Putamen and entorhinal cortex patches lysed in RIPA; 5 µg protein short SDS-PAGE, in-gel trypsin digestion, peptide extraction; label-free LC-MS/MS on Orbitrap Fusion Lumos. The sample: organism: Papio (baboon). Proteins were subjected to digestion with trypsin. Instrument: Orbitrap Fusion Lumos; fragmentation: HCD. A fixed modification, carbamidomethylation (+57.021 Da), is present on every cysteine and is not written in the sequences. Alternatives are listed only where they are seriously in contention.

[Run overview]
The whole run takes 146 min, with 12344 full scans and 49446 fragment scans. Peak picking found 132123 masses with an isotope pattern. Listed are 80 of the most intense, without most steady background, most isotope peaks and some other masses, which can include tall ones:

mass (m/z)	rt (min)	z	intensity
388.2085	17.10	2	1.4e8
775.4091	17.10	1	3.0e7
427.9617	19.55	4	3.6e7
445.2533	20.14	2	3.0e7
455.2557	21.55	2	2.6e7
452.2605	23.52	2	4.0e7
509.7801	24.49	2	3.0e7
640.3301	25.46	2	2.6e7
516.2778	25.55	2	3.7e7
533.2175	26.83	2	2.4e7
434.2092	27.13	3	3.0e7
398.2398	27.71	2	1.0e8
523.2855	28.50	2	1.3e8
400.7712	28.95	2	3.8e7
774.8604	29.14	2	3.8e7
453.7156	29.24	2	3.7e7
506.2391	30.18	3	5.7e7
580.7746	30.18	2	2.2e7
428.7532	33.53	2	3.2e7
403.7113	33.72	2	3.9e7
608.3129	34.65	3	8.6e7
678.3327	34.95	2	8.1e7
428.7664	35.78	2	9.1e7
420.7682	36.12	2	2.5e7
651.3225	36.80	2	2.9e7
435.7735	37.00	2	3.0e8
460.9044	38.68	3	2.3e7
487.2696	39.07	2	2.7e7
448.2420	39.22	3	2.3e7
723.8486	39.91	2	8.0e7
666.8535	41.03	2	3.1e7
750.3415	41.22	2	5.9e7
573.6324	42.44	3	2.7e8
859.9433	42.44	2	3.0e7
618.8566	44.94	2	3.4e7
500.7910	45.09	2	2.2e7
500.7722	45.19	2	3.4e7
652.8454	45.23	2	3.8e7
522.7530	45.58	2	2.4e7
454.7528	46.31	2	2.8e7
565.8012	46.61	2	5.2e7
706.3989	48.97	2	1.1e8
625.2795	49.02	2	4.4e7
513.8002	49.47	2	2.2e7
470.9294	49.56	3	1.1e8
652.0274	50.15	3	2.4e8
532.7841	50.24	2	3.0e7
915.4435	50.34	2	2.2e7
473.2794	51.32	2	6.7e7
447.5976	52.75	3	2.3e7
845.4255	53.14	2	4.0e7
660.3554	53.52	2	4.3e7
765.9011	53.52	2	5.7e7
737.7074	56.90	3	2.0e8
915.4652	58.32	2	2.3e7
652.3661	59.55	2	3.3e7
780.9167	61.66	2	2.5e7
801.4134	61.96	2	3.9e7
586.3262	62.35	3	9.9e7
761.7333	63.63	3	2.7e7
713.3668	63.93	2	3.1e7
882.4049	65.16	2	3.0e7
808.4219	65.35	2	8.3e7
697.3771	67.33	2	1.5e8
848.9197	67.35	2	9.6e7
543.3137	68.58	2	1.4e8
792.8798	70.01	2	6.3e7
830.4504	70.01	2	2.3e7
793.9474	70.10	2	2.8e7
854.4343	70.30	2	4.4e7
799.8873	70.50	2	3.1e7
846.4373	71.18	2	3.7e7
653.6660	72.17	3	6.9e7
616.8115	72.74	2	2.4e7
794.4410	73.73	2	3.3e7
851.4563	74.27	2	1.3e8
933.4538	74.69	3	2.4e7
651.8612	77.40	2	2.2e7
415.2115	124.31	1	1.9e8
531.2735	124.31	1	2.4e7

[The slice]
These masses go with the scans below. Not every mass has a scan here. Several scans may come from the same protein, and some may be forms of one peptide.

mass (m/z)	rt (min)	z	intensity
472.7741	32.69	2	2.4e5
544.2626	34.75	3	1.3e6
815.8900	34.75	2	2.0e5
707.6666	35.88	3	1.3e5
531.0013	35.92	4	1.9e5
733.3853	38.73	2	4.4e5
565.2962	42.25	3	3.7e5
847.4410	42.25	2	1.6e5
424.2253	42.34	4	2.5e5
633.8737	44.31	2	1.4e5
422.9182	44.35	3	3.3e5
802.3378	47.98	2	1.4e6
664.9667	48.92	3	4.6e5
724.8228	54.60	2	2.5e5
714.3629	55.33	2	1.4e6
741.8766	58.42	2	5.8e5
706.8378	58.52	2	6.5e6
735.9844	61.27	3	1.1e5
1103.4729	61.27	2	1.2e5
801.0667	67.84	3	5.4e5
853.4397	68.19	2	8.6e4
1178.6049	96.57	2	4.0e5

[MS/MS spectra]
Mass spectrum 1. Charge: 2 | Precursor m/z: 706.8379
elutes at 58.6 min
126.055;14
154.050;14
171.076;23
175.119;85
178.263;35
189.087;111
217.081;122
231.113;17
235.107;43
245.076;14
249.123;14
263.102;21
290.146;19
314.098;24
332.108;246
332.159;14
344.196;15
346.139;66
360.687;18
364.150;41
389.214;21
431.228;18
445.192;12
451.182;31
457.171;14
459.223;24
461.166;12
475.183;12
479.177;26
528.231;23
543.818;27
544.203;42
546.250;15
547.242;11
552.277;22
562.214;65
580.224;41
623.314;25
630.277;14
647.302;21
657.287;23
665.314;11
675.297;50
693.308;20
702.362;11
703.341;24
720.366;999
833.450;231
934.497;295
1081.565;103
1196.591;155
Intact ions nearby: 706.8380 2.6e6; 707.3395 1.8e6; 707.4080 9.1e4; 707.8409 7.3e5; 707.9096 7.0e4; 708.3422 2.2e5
Matched peaks: 175.119 = y1, 189.087 = a2, 217.081 = b2, 231.113 = int. FT-H2O, 235.107 = int. AY, 245.076 = int. ED, 249.123 = int. FT, 263.102 = int. DF, 290.146 = y2, 314.098 = b3-H2O, 332.108 = b3, 332.159 = int. PAY, 346.139 = int. DFT-H2O, 360.687 = y6²⁺, 364.150 = int. DFT, 389.214 = y3, 431.228 = int. PAYV, 451.182 = a4, 461.166 = b4-H2O, 479.177 = b4, 552.277 = y4, 562.214 = b5-H2O, 580.224 = b5, 623.314 = y5, 665.314 = a6, 675.297 = b6-H2O, 693.308 = b6, 702.362 = y6-H2O, 703.341 = y6-NH3, 720.366 = y6, 833.450 = y7, 934.497 = y8, 1081.565 = y9, 1196.591 = y10
Rank 1: SEDFTLPAYVDR
Confidence in the match: 99%
Next best: nothing close
From: Cytochrome c oxidase subunit 4 isoform 1, mitochondrial (A0A8I5NLI3, Papio anubis)

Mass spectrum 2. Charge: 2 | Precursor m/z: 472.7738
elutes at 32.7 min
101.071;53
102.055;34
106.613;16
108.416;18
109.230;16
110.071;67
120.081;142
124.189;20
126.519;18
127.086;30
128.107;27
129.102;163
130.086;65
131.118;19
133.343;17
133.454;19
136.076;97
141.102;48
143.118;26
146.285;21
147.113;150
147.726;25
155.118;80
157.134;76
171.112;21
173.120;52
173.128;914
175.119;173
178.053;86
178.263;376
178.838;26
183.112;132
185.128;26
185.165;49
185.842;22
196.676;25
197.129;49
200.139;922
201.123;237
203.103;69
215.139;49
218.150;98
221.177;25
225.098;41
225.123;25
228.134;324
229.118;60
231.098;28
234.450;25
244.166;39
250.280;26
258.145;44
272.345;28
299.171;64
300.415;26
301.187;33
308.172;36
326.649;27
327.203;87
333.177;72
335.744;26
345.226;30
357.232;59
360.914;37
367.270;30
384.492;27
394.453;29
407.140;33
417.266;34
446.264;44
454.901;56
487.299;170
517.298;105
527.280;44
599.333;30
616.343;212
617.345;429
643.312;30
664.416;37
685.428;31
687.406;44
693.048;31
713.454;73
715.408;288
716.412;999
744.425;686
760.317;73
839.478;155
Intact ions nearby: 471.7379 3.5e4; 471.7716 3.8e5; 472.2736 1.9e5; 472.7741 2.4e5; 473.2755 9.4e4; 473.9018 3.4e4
Matched peaks: 129.102 = y1-H2O, 130.086 = y1-NH3, 147.113 = y1, 173.128 = a2, 183.112 = b2-H2O, 200.139 = y2-H2O, 201.123 = b2, 218.150 = y2, 228.134 = int. VGA, 258.145 = b3, 299.171 = int. GAVA, 327.203 = int. VGAV, 333.177 = y3, 446.264 = y4, 517.298 = y5, 687.406 = y7, 744.425 = y8
Rank 1: TVGAVALDAK
Confidence in the match: 99%
Next best: nothing close
From: Isoaspartyl peptidase/L-asparaginase (ASRGL1, A0A096NDC5, Papio anubis)

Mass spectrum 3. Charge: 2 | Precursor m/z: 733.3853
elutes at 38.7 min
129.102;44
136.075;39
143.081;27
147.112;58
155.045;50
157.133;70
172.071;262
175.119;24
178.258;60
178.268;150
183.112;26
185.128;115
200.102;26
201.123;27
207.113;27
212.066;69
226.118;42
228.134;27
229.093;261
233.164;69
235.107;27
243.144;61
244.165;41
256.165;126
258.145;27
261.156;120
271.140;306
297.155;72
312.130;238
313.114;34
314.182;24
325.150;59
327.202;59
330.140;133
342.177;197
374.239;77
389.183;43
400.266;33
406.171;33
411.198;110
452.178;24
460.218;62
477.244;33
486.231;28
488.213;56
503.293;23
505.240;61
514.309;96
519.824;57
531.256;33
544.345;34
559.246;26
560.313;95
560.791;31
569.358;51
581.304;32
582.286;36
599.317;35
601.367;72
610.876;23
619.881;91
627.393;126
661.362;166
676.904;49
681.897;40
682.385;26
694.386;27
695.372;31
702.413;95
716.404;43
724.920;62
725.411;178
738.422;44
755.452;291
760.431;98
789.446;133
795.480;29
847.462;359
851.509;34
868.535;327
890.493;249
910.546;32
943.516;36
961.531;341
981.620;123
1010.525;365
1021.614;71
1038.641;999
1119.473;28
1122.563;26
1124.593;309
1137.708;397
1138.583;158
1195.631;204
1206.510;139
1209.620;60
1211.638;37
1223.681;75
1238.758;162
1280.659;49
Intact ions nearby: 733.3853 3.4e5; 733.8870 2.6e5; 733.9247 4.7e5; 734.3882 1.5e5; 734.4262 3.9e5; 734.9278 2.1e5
Matched peaks: 129.102 = y1-H2O, 136.075 = imm Y, 147.112 = y1, 155.045 = b2-NH3, 172.071 = b2, 228.134 = int. GGI, 243.144 = a3, 261.156 = y2, 271.140 = b3, 314.182 = a4, 325.150 = b4-NH3, 342.177 = b4, 374.239 = y3, 477.244 = a5, 488.213 = b5-NH3, 505.240 = b5, 544.345 = y5, 559.246 = b6-NH3, 601.367 = y6, 702.413 = y7, 789.446 = y8, 890.493 = y9, 943.516 = y10-H2O, 961.531 = y10, 1124.593 = y11, 1195.631 = y12
Rank 1: GNVAYATSTGGIINK
Confidence in the match: 99%
Next best: nothing close
From: Isoaspartyl peptidase/L-asparaginase (ASRGL1, A0A096NDC5, Papio anubis)
Likely also present: NNTVGLIQLNRPK, 2+, precursor 733.92. Ions: 229.093 = b2, 244.165 = y2, 330.140 = b3, 400.266 = y3, 486.231 = b5, 514.309 = y4, 599.317 = b6, 627.393 = y5, 755.452 = y6, 868.535 = y7, 981.620 = y8, 1038.641 = y9, 1137.708 = y10, 1223.681 = b11, 1238.758 = y11

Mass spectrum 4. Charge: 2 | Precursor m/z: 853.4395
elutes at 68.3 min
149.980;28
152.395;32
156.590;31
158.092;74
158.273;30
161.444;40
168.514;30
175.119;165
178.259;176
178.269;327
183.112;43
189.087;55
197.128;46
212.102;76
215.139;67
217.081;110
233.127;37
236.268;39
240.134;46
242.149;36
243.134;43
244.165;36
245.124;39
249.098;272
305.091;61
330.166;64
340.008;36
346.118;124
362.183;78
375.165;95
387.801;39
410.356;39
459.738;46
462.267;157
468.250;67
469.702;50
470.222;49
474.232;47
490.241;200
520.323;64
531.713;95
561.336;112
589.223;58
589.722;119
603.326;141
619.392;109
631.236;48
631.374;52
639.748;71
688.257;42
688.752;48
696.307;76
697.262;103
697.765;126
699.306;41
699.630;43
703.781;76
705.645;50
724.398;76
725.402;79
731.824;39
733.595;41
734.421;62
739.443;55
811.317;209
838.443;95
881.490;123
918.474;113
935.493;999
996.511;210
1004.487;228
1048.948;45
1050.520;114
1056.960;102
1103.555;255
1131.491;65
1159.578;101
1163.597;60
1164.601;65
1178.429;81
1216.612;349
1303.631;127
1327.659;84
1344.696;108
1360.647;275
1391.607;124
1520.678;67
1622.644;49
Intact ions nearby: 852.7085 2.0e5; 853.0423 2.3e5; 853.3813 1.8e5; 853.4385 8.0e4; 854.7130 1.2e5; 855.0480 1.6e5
Matched peaks: 158.092 = y1-NH3, 175.119 = y1, 249.098 = b2, 362.183 = b3, 490.241 = b4, 603.326 = b5, 631.374 = y5, 1004.487 = y8, 1103.555 = y9, 1327.659 = y11-NH3, 1344.696 = y11
Rank 1: (-17.03)-QHLQLVEDETELLR
Confidence in the match: 99%
Next best: nothing close
From: MTCL family member 3 (MTCL3, A0A096N255, Papio anubis)

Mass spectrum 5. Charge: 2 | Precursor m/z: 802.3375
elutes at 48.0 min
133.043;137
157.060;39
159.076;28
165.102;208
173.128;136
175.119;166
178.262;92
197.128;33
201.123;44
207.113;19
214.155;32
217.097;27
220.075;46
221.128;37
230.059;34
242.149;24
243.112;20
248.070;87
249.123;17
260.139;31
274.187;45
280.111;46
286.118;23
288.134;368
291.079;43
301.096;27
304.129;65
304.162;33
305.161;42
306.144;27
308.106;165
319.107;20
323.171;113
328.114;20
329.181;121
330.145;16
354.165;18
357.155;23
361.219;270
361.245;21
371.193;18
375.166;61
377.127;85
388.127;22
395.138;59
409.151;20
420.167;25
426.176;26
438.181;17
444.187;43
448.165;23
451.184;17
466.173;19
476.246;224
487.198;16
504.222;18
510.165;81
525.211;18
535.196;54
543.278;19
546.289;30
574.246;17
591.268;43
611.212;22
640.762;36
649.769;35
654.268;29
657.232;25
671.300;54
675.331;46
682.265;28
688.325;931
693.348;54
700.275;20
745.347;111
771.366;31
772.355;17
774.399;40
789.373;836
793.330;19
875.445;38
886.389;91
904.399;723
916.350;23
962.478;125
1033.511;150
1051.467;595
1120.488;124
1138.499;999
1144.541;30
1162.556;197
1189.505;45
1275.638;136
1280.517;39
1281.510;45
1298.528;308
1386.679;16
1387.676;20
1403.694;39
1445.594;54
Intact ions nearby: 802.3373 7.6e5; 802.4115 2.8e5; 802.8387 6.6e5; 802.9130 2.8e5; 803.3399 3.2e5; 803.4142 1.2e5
Matched peaks: 133.043 = imm C(cam), 159.076 = b2, 175.119 = y1, 220.075 = int. CS-CO, 221.128 = int. TF-CO, 230.059 = int. CS-H2O, 248.070 = int. CS, 249.123 = int. TF, 274.187 = y2, 280.111 = int. FC-CO, 288.134 = b3-H2O, 306.144 = b3, 308.106 = int. FC, 328.114 = int. PDD, 361.219 = y3, 377.127 = int. FCS-H2O, 395.138 = int. FCS, 409.151 = int. TFC, 438.181 = a4, 444.187 = y8-NH3²⁺, 448.165 = b4-H2O, 451.184 = int. SFDT, 466.173 = b4, 476.246 = y4, 510.165 = int. CSFD, 535.196 = b5-H2O, 574.246 = y5-NH3, 591.268 = y5, 640.762 = y11-H2O²⁺, 649.769 = y11²⁺, 671.300 = y6-NH3, 682.265 = b6-H2O, 688.325 = y6, 700.275 = b6, 771.366 = y7-H2O, 789.373 = y7, 793.330 = precursor-H2O²⁺, 886.389 = y8-H2O, 904.399 = y8, 916.350 = b8, 1051.467 = y9, 1120.488 = y10-H2O, 1138.499 = y10, 1280.517 = y11-H2O, 1281.510 = y11-NH3, 1298.528 = y11, 1445.594 = y12
Rank 1: GTFCSFDTPDDSVR
Confidence in the match: 99%
Next best: nothing close
From: 4-aminobutyrate aminotransferase, mitochondrial (ABAT, A0A2I3N2G8, Papio anubis)

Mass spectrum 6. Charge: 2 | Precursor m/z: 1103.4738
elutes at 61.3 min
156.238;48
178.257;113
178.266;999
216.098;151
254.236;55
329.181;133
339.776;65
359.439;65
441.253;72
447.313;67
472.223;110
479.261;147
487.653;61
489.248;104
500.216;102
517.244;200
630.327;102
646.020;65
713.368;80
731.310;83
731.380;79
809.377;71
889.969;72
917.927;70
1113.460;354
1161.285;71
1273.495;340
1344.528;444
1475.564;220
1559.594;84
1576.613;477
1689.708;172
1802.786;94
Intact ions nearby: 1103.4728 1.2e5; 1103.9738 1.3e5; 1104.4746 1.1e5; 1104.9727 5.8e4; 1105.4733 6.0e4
Matched peaks: 216.098 = int. SQ, 329.181 = int. SQL, 479.261 = y4, 489.248 = a5, 500.216 = b5-NH3, 517.244 = b5, 630.327 = b6, 713.368 = b7-H2O, 731.380 = b7, 809.377 = y7, 1113.460 = y10, 1273.495 = y11, 1344.528 = y12, 1475.564 = y13, 1559.594 = y14-NH3, 1576.613 = y14, 1689.708 = y15, 1802.786 = y16
Rank 1: GMSQLITMACGSCSNENAFK
Confidence in the match: 90%
Next best: nothing close
From: 4-aminobutyrate aminotransferase, mitochondrial (ABAT, A0A2I3N2G8, Papio anubis)

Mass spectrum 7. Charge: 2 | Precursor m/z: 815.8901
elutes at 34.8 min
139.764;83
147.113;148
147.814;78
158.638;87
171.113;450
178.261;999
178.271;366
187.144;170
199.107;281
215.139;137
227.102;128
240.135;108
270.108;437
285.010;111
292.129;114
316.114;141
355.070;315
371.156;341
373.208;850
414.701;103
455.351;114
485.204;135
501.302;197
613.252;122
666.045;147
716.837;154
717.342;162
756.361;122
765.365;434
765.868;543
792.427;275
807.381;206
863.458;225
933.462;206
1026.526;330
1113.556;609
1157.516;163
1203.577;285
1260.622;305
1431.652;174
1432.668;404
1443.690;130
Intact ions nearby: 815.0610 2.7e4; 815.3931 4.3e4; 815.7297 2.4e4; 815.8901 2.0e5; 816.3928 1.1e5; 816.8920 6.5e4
Matched peaks: 147.113 = y1, 171.113 = a2, 199.107 = b2, 227.102 = int. PE, 270.108 = int. PGD, 292.129 = int. YQ, 371.156 = b4, 373.208 = y3, 485.204 = int. SYAY, 501.302 = y4, 716.837 = y12²⁺, 717.342 = y12²⁺ 13C, 756.361 = y13-H2O²⁺, 765.365 = y13²⁺, 765.868 = y13²⁺ 13C, 792.427 = y6, 807.381 = precursor-NH3²⁺, 863.458 = y7, 1026.526 = y8, 1113.556 = y9, 1260.622 = y10, 1432.668 = y12
Rank 1: TPGDFSYAYQKPEK
Confidence in the match: 99%
Next best: nothing close
From: Microtubule associated protein 1B (MAP1B, A0A096NBM8, Papio anubis)

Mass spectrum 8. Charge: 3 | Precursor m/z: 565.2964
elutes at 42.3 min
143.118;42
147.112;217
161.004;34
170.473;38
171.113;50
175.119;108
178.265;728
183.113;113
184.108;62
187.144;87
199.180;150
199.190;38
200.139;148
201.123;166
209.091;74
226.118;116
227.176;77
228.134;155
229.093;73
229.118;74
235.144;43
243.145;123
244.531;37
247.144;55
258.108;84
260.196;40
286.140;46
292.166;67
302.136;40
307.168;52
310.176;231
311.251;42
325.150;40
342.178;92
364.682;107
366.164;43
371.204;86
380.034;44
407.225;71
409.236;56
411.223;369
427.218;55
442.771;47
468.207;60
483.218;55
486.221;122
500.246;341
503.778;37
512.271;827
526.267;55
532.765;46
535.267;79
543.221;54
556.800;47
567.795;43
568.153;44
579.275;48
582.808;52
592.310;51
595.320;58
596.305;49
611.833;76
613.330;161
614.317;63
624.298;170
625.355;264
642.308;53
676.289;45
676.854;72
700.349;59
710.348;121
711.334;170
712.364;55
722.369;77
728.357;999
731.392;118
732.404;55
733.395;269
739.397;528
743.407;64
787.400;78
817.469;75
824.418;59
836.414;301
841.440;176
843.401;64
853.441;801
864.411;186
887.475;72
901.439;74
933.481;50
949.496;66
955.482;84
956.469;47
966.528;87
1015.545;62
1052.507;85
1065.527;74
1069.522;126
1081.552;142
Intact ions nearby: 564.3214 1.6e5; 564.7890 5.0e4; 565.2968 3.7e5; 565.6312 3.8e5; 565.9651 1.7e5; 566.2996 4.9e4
Matched peaks: 147.112 = y1, 200.139 = int. IN-CO, 201.123 = int. LD-CO, 226.118 = b2-NH3, 228.134 = int. IN, 229.093 = int. NN, 229.118 = int. LD, 243.145 = b2, 258.108 = int. QE, 292.166 = y2-H2O, 307.168 = b5²⁺, 310.176 = y2, 342.178 = int. INN, 364.682 = b6²⁺, 366.164 = int. TTY, 371.204 = b3, 411.223 = y3, 483.218 = b4-NH3, 486.221 = int. QELD, 500.246 = b4, 512.271 = y4, 526.267 = b9-H2O²⁺, 532.765 = y9-NH3²⁺, 535.267 = b9²⁺, 582.808 = b10-H2O²⁺, 595.320 = b5-H2O, 596.305 = b5-NH3, 613.330 = b5, 625.355 = y5, 710.348 = b6-H2O, 711.334 = b6-NH3, 722.369 = y6-NH3, 728.357 = b6, 739.397 = y6, 824.418 = b7-NH3, 836.414 = y7-NH3, 841.440 = b7, 853.441 = y7, 949.496 = y8-NH3, 955.482 = b8, 966.528 = y8, 1052.507 = b9-NH3, 1069.522 = b9, 1081.552 = y9
Rank 1: NKQELDINNITTYK
Confidence in the match: 99%
Next best: nothing close
From: Calbindin (CALB1, A0A8I5R951, Papio anubis)

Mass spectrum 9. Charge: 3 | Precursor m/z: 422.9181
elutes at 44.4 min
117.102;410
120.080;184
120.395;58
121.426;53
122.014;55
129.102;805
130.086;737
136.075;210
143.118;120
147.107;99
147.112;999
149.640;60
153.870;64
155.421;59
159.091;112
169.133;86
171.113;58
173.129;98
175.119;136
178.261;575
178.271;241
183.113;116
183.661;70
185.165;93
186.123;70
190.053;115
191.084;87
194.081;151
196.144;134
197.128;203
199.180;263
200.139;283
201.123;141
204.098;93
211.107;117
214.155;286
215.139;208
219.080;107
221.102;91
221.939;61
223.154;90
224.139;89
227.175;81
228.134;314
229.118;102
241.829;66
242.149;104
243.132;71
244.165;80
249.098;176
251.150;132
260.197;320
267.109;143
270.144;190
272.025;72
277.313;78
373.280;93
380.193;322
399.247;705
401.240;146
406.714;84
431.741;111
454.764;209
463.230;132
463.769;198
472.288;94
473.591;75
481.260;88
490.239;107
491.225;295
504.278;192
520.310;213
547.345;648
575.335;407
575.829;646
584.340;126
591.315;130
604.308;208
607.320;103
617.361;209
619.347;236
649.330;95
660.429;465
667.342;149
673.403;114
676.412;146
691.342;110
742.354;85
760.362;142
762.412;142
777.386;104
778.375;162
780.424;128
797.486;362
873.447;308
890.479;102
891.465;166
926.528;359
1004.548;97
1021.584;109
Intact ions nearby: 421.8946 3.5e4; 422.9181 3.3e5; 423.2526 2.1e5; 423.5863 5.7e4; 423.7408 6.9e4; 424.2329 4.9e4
Matched peaks: 129.102 = y1-H2O, 130.086 = y1-NH3, 147.112 = y1, 200.139 = a2, 211.107 = b2-NH3, 228.134 = b2, 260.197 = y2, 373.280 = y3, 380.193 = int. IEH, 399.247 = y7²⁺, 401.240 = int. ISSL, 454.764 = y8-H2O²⁺, 463.769 = y8²⁺, 504.278 = b9²⁺, 520.310 = y9²⁺, 547.345 = y5, 575.335 = y10-H2O²⁺, 575.829 = y10-NH3²⁺, 584.340 = y10²⁺, 607.320 = b5, 660.429 = y6, 797.486 = y7, 926.528 = y8
Rank 1: VQIEHISSLIK
Confidence in the match: 99%
Next best: nothing close
From: 26S proteasome non-ATPase regulatory subunit 11 (PSMD11, A0A096P3S8, Papio anubis)

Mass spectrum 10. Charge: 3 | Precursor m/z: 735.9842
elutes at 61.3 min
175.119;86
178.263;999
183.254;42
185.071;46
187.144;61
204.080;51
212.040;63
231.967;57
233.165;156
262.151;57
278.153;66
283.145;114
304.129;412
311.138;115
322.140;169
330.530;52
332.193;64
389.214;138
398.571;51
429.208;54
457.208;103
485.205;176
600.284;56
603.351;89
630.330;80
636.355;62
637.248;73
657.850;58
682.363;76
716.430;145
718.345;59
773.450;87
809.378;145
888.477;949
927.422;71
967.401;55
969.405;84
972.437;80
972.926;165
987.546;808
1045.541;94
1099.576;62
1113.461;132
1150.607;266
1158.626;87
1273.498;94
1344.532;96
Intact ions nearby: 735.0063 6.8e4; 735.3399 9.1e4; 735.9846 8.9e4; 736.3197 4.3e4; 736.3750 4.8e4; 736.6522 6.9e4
Same neutral mass as scan 6, at another charge and at about the same time. The peaks in common include that scan's b6, y7, y10, y11 and y12.
Matched peaks: 485.205 = y8²⁺, 630.330 = b6, 637.248 = y11²⁺, 809.378 = y7, 969.405 = y8, 1113.461 = y10, 1273.498 = y11, 1344.532 = y12
Rank 1: GMSQLITMACGSCSNENAFK
Confidence in the match: 90%
Next best: nothing close
From: 4-aminobutyrate aminotransferase, mitochondrial (ABAT, A0A2I3N2G8, Papio anubis)

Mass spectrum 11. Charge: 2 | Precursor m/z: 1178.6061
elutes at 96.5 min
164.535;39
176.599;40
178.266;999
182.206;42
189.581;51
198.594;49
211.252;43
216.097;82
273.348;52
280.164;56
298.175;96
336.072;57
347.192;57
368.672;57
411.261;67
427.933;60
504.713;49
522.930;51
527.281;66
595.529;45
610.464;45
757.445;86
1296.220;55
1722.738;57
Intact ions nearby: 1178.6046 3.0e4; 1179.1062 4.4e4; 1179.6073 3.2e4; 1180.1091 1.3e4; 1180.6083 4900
Matched peaks: 347.192 = y3, 527.281 = b5, 757.445 = y7
Rank 1: ALNVEPDGTGLTCSLAPSIISQL
Confidence in the match: 60%
Next best: anything else, 40%
From: Peroxiredoxin-5 (PRDX5, A0A2I3M5Q3, Papio anubis), if the peptide is right

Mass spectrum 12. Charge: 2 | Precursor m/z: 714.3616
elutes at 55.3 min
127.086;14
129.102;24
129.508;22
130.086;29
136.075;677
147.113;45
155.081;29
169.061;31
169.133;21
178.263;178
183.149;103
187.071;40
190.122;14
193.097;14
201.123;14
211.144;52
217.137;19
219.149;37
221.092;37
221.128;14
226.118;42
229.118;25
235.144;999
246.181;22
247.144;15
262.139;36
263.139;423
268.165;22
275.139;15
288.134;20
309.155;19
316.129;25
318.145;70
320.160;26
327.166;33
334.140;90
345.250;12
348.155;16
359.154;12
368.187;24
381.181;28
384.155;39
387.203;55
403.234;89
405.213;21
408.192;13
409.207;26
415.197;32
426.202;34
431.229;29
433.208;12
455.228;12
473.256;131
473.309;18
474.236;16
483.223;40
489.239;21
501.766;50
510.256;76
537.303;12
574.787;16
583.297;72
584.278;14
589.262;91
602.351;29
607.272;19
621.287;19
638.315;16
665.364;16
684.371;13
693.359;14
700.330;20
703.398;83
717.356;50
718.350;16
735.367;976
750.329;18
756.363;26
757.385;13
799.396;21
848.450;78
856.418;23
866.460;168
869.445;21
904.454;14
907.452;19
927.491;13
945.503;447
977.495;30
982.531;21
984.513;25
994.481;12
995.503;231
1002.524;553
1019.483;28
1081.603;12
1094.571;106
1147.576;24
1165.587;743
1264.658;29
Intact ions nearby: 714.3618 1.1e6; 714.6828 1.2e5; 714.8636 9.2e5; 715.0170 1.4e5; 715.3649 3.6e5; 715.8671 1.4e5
Matched peaks: 127.086 = int. GP-CO, 129.102 = y1-H2O, 130.086 = y1-NH3, 136.075 = imm Y, 147.113 = y1, 155.081 = int. GP, 183.149 = int. PL-CO, 193.097 = int. YG-CO, 211.144 = int. PL, 221.092 = int. YG, 226.118 = int. PQ, 235.144 = a2, 262.139 = y2, 263.139 = b2, 268.165 = int. GPL, 309.155 = int. PQT-H2O, 318.145 = int. YGP, 320.160 = int. VYG, 327.166 = int. PQT, 368.187 = y6²⁺, 408.192 = b3-H2O, 409.207 = y3, 426.202 = b3, 431.229 = int. YGPL, 455.228 = a4, 473.256 = y8²⁺, 474.236 = int. PQTF, 483.223 = b4, 501.766 = y9²⁺, 510.256 = y4, 537.303 = int. PLPQT, 574.787 = y10-NH3²⁺, 583.297 = y10²⁺, 589.262 = int. PQTFD, 621.287 = y5-NH3, 638.315 = y5, 665.364 = a6, 684.371 = int. PLPQTF, 693.359 = b6, 717.356 = y6-H2O, 735.367 = y6, 848.450 = y7, 927.491 = y8-H2O, 945.503 = y8, 984.513 = y9-H2O, 1002.524 = y9, 1147.576 = y10-H2O, 1165.587 = y10, 1264.658 = y11
Rank 1: YVYGPLPQTFDK
Confidence in the match: 99%
Next best: nothing close
From: Cytochrome c oxidase subunit 4 isoform 1, mitochondrial (A0A8I5NLI3, Papio anubis)

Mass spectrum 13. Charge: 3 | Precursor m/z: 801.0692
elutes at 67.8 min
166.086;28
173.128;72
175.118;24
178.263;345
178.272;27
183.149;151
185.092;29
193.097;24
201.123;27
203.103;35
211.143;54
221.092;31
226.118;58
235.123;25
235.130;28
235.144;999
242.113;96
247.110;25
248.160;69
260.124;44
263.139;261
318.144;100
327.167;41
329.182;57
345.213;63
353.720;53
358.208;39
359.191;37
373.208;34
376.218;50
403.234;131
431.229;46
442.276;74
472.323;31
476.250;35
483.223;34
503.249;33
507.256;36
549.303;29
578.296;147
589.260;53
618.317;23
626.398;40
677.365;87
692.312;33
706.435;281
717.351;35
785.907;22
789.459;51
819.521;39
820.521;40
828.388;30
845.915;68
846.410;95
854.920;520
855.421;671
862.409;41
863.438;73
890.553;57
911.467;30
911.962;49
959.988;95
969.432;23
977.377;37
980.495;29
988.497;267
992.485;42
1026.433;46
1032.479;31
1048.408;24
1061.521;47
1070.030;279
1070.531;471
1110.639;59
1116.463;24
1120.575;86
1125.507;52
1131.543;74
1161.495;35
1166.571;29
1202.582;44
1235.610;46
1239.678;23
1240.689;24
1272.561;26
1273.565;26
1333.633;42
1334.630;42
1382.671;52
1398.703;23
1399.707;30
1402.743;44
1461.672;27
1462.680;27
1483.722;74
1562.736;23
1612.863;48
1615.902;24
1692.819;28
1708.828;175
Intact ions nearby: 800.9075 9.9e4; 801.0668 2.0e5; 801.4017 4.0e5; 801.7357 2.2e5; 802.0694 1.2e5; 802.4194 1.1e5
Compared with scan 12, the neutral mass is about 973.48 Da heavier. Recurring here: scan 12's b2 and b4. Moved by the same mass: scan 12's y1 to 1120.575 (y9 here), y2 to 1235.610 (y10 here), y3 to 1382.671 (y11 here), y4 to 1483.722 (y12 here), y6 to 1708.828 (y14 here).
Matched peaks: 183.149 = int. PL-CO, 193.097 = int. YG-CO, 211.143 = int. PL, 221.092 = int. YG, 226.118 = int. PQ, 235.144 = a2, 248.160 = y2, 263.139 = b2, 318.144 = int. YGP, 327.167 = int. PQT, 358.208 = y3-H2O, 359.191 = y3-NH3, 376.218 = y3, 431.229 = int. YGPL, 483.223 = b4, 507.256 = y4, 578.296 = y5, 589.260 = int. PQTFD, 677.365 = y6, 717.351 = int. PQTFDK, 845.915 = y14-H2O²⁺, 846.410 = y7-NH3, 854.920 = y14²⁺, 855.421 = y14²⁺ 13C, 863.438 = y7, 911.467 = y15²⁺, 911.962 = y15²⁺ 13C, 959.988 = y16²⁺, 988.497 = y17²⁺, 992.485 = y8, 1061.521 = y18-NH3²⁺, 1070.030 = y18²⁺, 1070.531 = y18²⁺ 13C, 1120.575 = y9, 1235.610 = y10, 1382.671 = y11, 1483.722 = y12, 1708.828 = y14
Rank 1: YVYGPLPQTFDKEWVAMQTK
Confidence in the match: 99%
Next best: nothing close
From: Cytochrome c oxidase subunit 4 isoform 1, mitochondrial (A0A8I5NLI3, Papio anubis)
Likely also present: TTGIVM(+15.99)DSGDGVTHTVPIYEGYALPHAILR, 4+, precursor 800.66. Ions: 175.118 = y1, 203.103 = b2, 260.124 = b3, 373.208 = b4, 472.323 = y4, 706.435 = y6, 819.521 = y7, 890.553 = y8, 1110.639 = y10, 1239.678 = y11, 1402.743 = y12

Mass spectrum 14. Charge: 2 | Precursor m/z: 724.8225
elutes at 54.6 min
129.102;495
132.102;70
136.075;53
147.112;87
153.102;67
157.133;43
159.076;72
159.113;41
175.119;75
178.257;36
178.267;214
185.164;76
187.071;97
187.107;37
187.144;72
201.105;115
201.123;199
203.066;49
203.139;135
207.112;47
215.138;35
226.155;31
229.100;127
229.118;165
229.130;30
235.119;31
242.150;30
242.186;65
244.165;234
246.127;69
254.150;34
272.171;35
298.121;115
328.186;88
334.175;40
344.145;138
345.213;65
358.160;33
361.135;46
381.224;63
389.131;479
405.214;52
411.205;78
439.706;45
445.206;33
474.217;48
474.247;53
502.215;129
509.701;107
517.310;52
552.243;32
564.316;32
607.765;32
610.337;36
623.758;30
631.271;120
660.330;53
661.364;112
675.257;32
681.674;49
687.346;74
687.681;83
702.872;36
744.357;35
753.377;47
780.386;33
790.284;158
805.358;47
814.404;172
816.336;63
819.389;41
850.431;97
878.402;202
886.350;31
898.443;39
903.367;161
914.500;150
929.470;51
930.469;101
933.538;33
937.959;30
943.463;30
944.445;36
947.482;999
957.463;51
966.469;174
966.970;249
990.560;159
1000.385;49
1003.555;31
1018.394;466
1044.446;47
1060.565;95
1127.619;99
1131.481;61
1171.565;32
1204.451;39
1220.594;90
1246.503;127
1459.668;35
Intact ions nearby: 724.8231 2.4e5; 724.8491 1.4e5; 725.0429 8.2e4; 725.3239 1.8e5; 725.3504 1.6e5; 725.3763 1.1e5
Matched peaks: 132.102 = y1, 203.066 = b2, 203.139 = y2, 445.206 = b4, 509.701 = b9²⁺, 623.758 = b11²⁺, 675.257 = b6, 790.284 = b7, 903.367 = b8, 1000.385 = b9-H2O, 1018.394 = b9, 1131.481 = b10, 1246.503 = b11
Rank 1: SDNKDDDIDIDAI
Confidence in the match: 99%
Next best: nothing close
From: Eukaryotic translation initiation factor 5 (EIF5, A0A096NJY0, Papio anubis)
Likely also present: LKGEMMDLQHGSLFLQTPK, 3+, precursor 725.04. Ions: 147.112 = y1, 242.186 = b2, 244.165 = y2, 345.213 = y3, 805.358 = b7, 933.538 = y8, 990.560 = y9, 1127.619 = y10

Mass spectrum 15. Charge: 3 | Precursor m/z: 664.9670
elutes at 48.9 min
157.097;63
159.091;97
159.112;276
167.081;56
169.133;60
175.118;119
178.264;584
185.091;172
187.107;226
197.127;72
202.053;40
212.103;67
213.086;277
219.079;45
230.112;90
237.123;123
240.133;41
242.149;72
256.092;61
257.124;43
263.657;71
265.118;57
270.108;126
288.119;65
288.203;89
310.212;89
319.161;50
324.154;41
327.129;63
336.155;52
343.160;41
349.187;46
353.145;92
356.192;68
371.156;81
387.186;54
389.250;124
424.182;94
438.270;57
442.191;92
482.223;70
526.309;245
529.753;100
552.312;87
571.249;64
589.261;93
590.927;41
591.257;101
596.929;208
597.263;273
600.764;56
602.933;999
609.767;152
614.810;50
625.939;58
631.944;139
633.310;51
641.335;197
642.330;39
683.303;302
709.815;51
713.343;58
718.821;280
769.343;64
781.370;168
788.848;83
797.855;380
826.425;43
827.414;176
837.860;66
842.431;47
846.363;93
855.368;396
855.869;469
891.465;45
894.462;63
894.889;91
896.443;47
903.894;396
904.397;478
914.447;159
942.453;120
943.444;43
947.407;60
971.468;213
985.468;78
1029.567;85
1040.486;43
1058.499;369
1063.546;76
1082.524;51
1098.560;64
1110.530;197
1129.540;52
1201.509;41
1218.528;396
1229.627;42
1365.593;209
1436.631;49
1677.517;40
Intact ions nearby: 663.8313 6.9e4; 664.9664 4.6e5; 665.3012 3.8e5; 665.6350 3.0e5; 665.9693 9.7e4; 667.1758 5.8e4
Matched peaks: 157.097 = int. SP-CO, 159.091 = imm W, 159.112 = a2, 167.081 = int. SP-H2O, 175.118 = y1, 185.091 = int. SP, 187.107 = b2, 212.103 = int. GTA-H2O, 213.086 = int. PD, 230.112 = int. GTA, 263.657 = y4²⁺, 270.108 = int. PDG, 288.203 = y2, 371.156 = int. PDGT, 389.250 = y3, 442.191 = int. PDGTA, 526.309 = y4, 529.753 = y9²⁺, 589.261 = int. PDGTAF, 600.764 = y10-H2O²⁺, 602.933 = y16³⁺, 609.767 = y10²⁺, 631.944 = y17³⁺, 641.335 = y5, 683.303 = y11²⁺, 709.815 = y12-H2O²⁺, 718.821 = y12²⁺, 769.343 = y13²⁺, 788.848 = y14-H2O²⁺, 797.855 = y14²⁺, 827.414 = y6, 846.363 = y15-H2O²⁺, 855.368 = y15²⁺, 855.869 = y15²⁺ 13C, 894.889 = y16-H2O²⁺, 896.443 = y7-H2O, 903.894 = y16²⁺, 904.397 = y16²⁺ 13C, 914.447 = y7, 947.407 = y17²⁺, 971.468 = y8, 1040.486 = y9-H2O, 1058.499 = y9, 1201.509 = y10-NH3, 1218.528 = y10, 1365.593 = y11, 1436.631 = y12
Rank 1: VSPDGTAFCSGSWDHTLR
Confidence in the match: 99%
Next best: nothing close
From: Guanine nucleotide-binding protein subunit beta-5 (A0A2I3LHQ9, Papio anubis)

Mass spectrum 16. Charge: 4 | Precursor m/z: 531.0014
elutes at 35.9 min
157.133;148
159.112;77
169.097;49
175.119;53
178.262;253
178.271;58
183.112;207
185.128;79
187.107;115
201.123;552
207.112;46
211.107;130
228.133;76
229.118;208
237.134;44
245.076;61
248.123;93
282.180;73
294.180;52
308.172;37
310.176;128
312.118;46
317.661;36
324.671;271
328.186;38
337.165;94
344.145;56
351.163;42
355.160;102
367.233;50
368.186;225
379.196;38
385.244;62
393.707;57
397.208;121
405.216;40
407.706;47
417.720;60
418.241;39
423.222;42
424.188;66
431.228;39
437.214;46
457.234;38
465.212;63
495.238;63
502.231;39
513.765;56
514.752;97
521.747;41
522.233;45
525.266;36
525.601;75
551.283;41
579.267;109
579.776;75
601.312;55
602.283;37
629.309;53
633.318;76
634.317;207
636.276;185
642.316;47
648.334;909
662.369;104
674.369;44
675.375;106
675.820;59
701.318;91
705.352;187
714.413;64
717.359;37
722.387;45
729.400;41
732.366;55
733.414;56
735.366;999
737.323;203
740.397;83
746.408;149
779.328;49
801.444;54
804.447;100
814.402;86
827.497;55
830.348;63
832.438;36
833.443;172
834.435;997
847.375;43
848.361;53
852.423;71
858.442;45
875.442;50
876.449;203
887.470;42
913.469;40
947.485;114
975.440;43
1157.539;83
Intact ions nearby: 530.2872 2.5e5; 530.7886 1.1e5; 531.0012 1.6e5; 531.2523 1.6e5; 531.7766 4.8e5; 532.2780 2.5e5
Matched peaks: 187.107 = y2-NH3, 351.163 = b6²⁺, 407.706 = b7²⁺, 424.188 = y9-H2O²⁺, 457.234 = b8²⁺, 465.212 = y4, 514.752 = b9²⁺, 522.233 = y5, 636.276 = y7, 701.318 = b6, 737.323 = y8, 814.402 = b7, 847.375 = y9-H2O, 848.361 = y9-NH3, 913.469 = b8, 1157.539 = b10
Rank 1: KHGCAFLVDEVQTGGGCTGK
Confidence in the match: 90%
Next best: nothing close
From: 4-aminobutyrate aminotransferase, mitochondrial (ABAT, A0A2I3N2G8, Papio anubis)
Likely also present: EVVSPQEFK, 2+, precursor 531.78. Ions: 229.118 = b2, 294.180 = y2, 328.186 = b3, 423.222 = y3, 551.283 = y4, 648.334 = y5, 735.366 = y6, 834.435 = y7

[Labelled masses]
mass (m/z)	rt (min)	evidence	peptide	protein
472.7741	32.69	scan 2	TVGAVALDAK	ASRGL1
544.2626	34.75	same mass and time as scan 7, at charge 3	TPGDFSYAYQKPEK	MAP1B
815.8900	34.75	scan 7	TPGDFSYAYQKPEK	MAP1B
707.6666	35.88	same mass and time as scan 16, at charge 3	KHGCAFLVDEVQTGGGCTGK	ABAT
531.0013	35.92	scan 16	KHGCAFLVDEVQTGGGCTGK	ABAT
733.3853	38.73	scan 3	GNVAYATSTGGIINK	ASRGL1
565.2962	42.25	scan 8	NKQELDINNITTYK	CALB1
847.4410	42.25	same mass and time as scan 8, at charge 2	NKQELDINNITTYK	CALB1
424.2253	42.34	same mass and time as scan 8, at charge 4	NKQELDINNITTYK	CALB1
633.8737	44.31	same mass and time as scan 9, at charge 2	VQIEHISSLIK	PSMD11
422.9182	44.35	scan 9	VQIEHISSLIK	PSMD11
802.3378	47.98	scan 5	GTFCSFDTPDDSVR	ABAT
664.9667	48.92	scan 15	VSPDGTAFCSGSWDHTLR	Guanine nucleotide-binding protein subunit beta-5 (A0A2I3LHQ9)
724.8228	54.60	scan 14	SDNKDDDIDIDAI	EIF5
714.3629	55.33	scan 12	YVYGPLPQTFDK	Cytochrome c oxidase subunit 4 isoform 1, mitochondrial (A0A8I5NLI3)
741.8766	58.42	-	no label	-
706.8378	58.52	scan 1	SEDFTLPAYVDR	Cytochrome c oxidase subunit 4 isoform 1, mitochondrial (A0A8I5NLI3)
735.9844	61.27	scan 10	GMSQLITMACGSCSNENAFK	ABAT
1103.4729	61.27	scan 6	GMSQLITMACGSCSNENAFK	ABAT
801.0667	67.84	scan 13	YVYGPLPQTFDKEWVAMQTK	Cytochrome c oxidase subunit 4 isoform 1, mitochondrial (A0A8I5NLI3)
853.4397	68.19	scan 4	(-17.03)-QHLQLVEDETELLR	MTCL3
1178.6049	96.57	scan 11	ALNVEPDGTGLTCSLAPSIISQL (uncertain)	PRDX5, if the peptide is right

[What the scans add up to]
- Scans 1, 12 and 13: 3 peptides of Cytochrome c oxidase subunit 4 isoform 1, mitochondrial (A0A8I5NLI3, Papio anubis). These scans cover residues 156-167 and 250-269 of its 341 residues.
- Scans 2 and 3: 2 peptides of Isoaspartyl peptidase/L-asparaginase (ASRGL1, A0A096NDC5, Papio anubis). These scans cover residues 168-192 of its 308 residues.
- Scans 5, 6, 10 and 16: 3 peptides of 4-aminobutyrate aminotransferase, mitochondrial (ABAT, A0A2I3N2G8, Papio anubis). These scans cover residues 154-173, 318-337 and 437-450 of its 516 residues.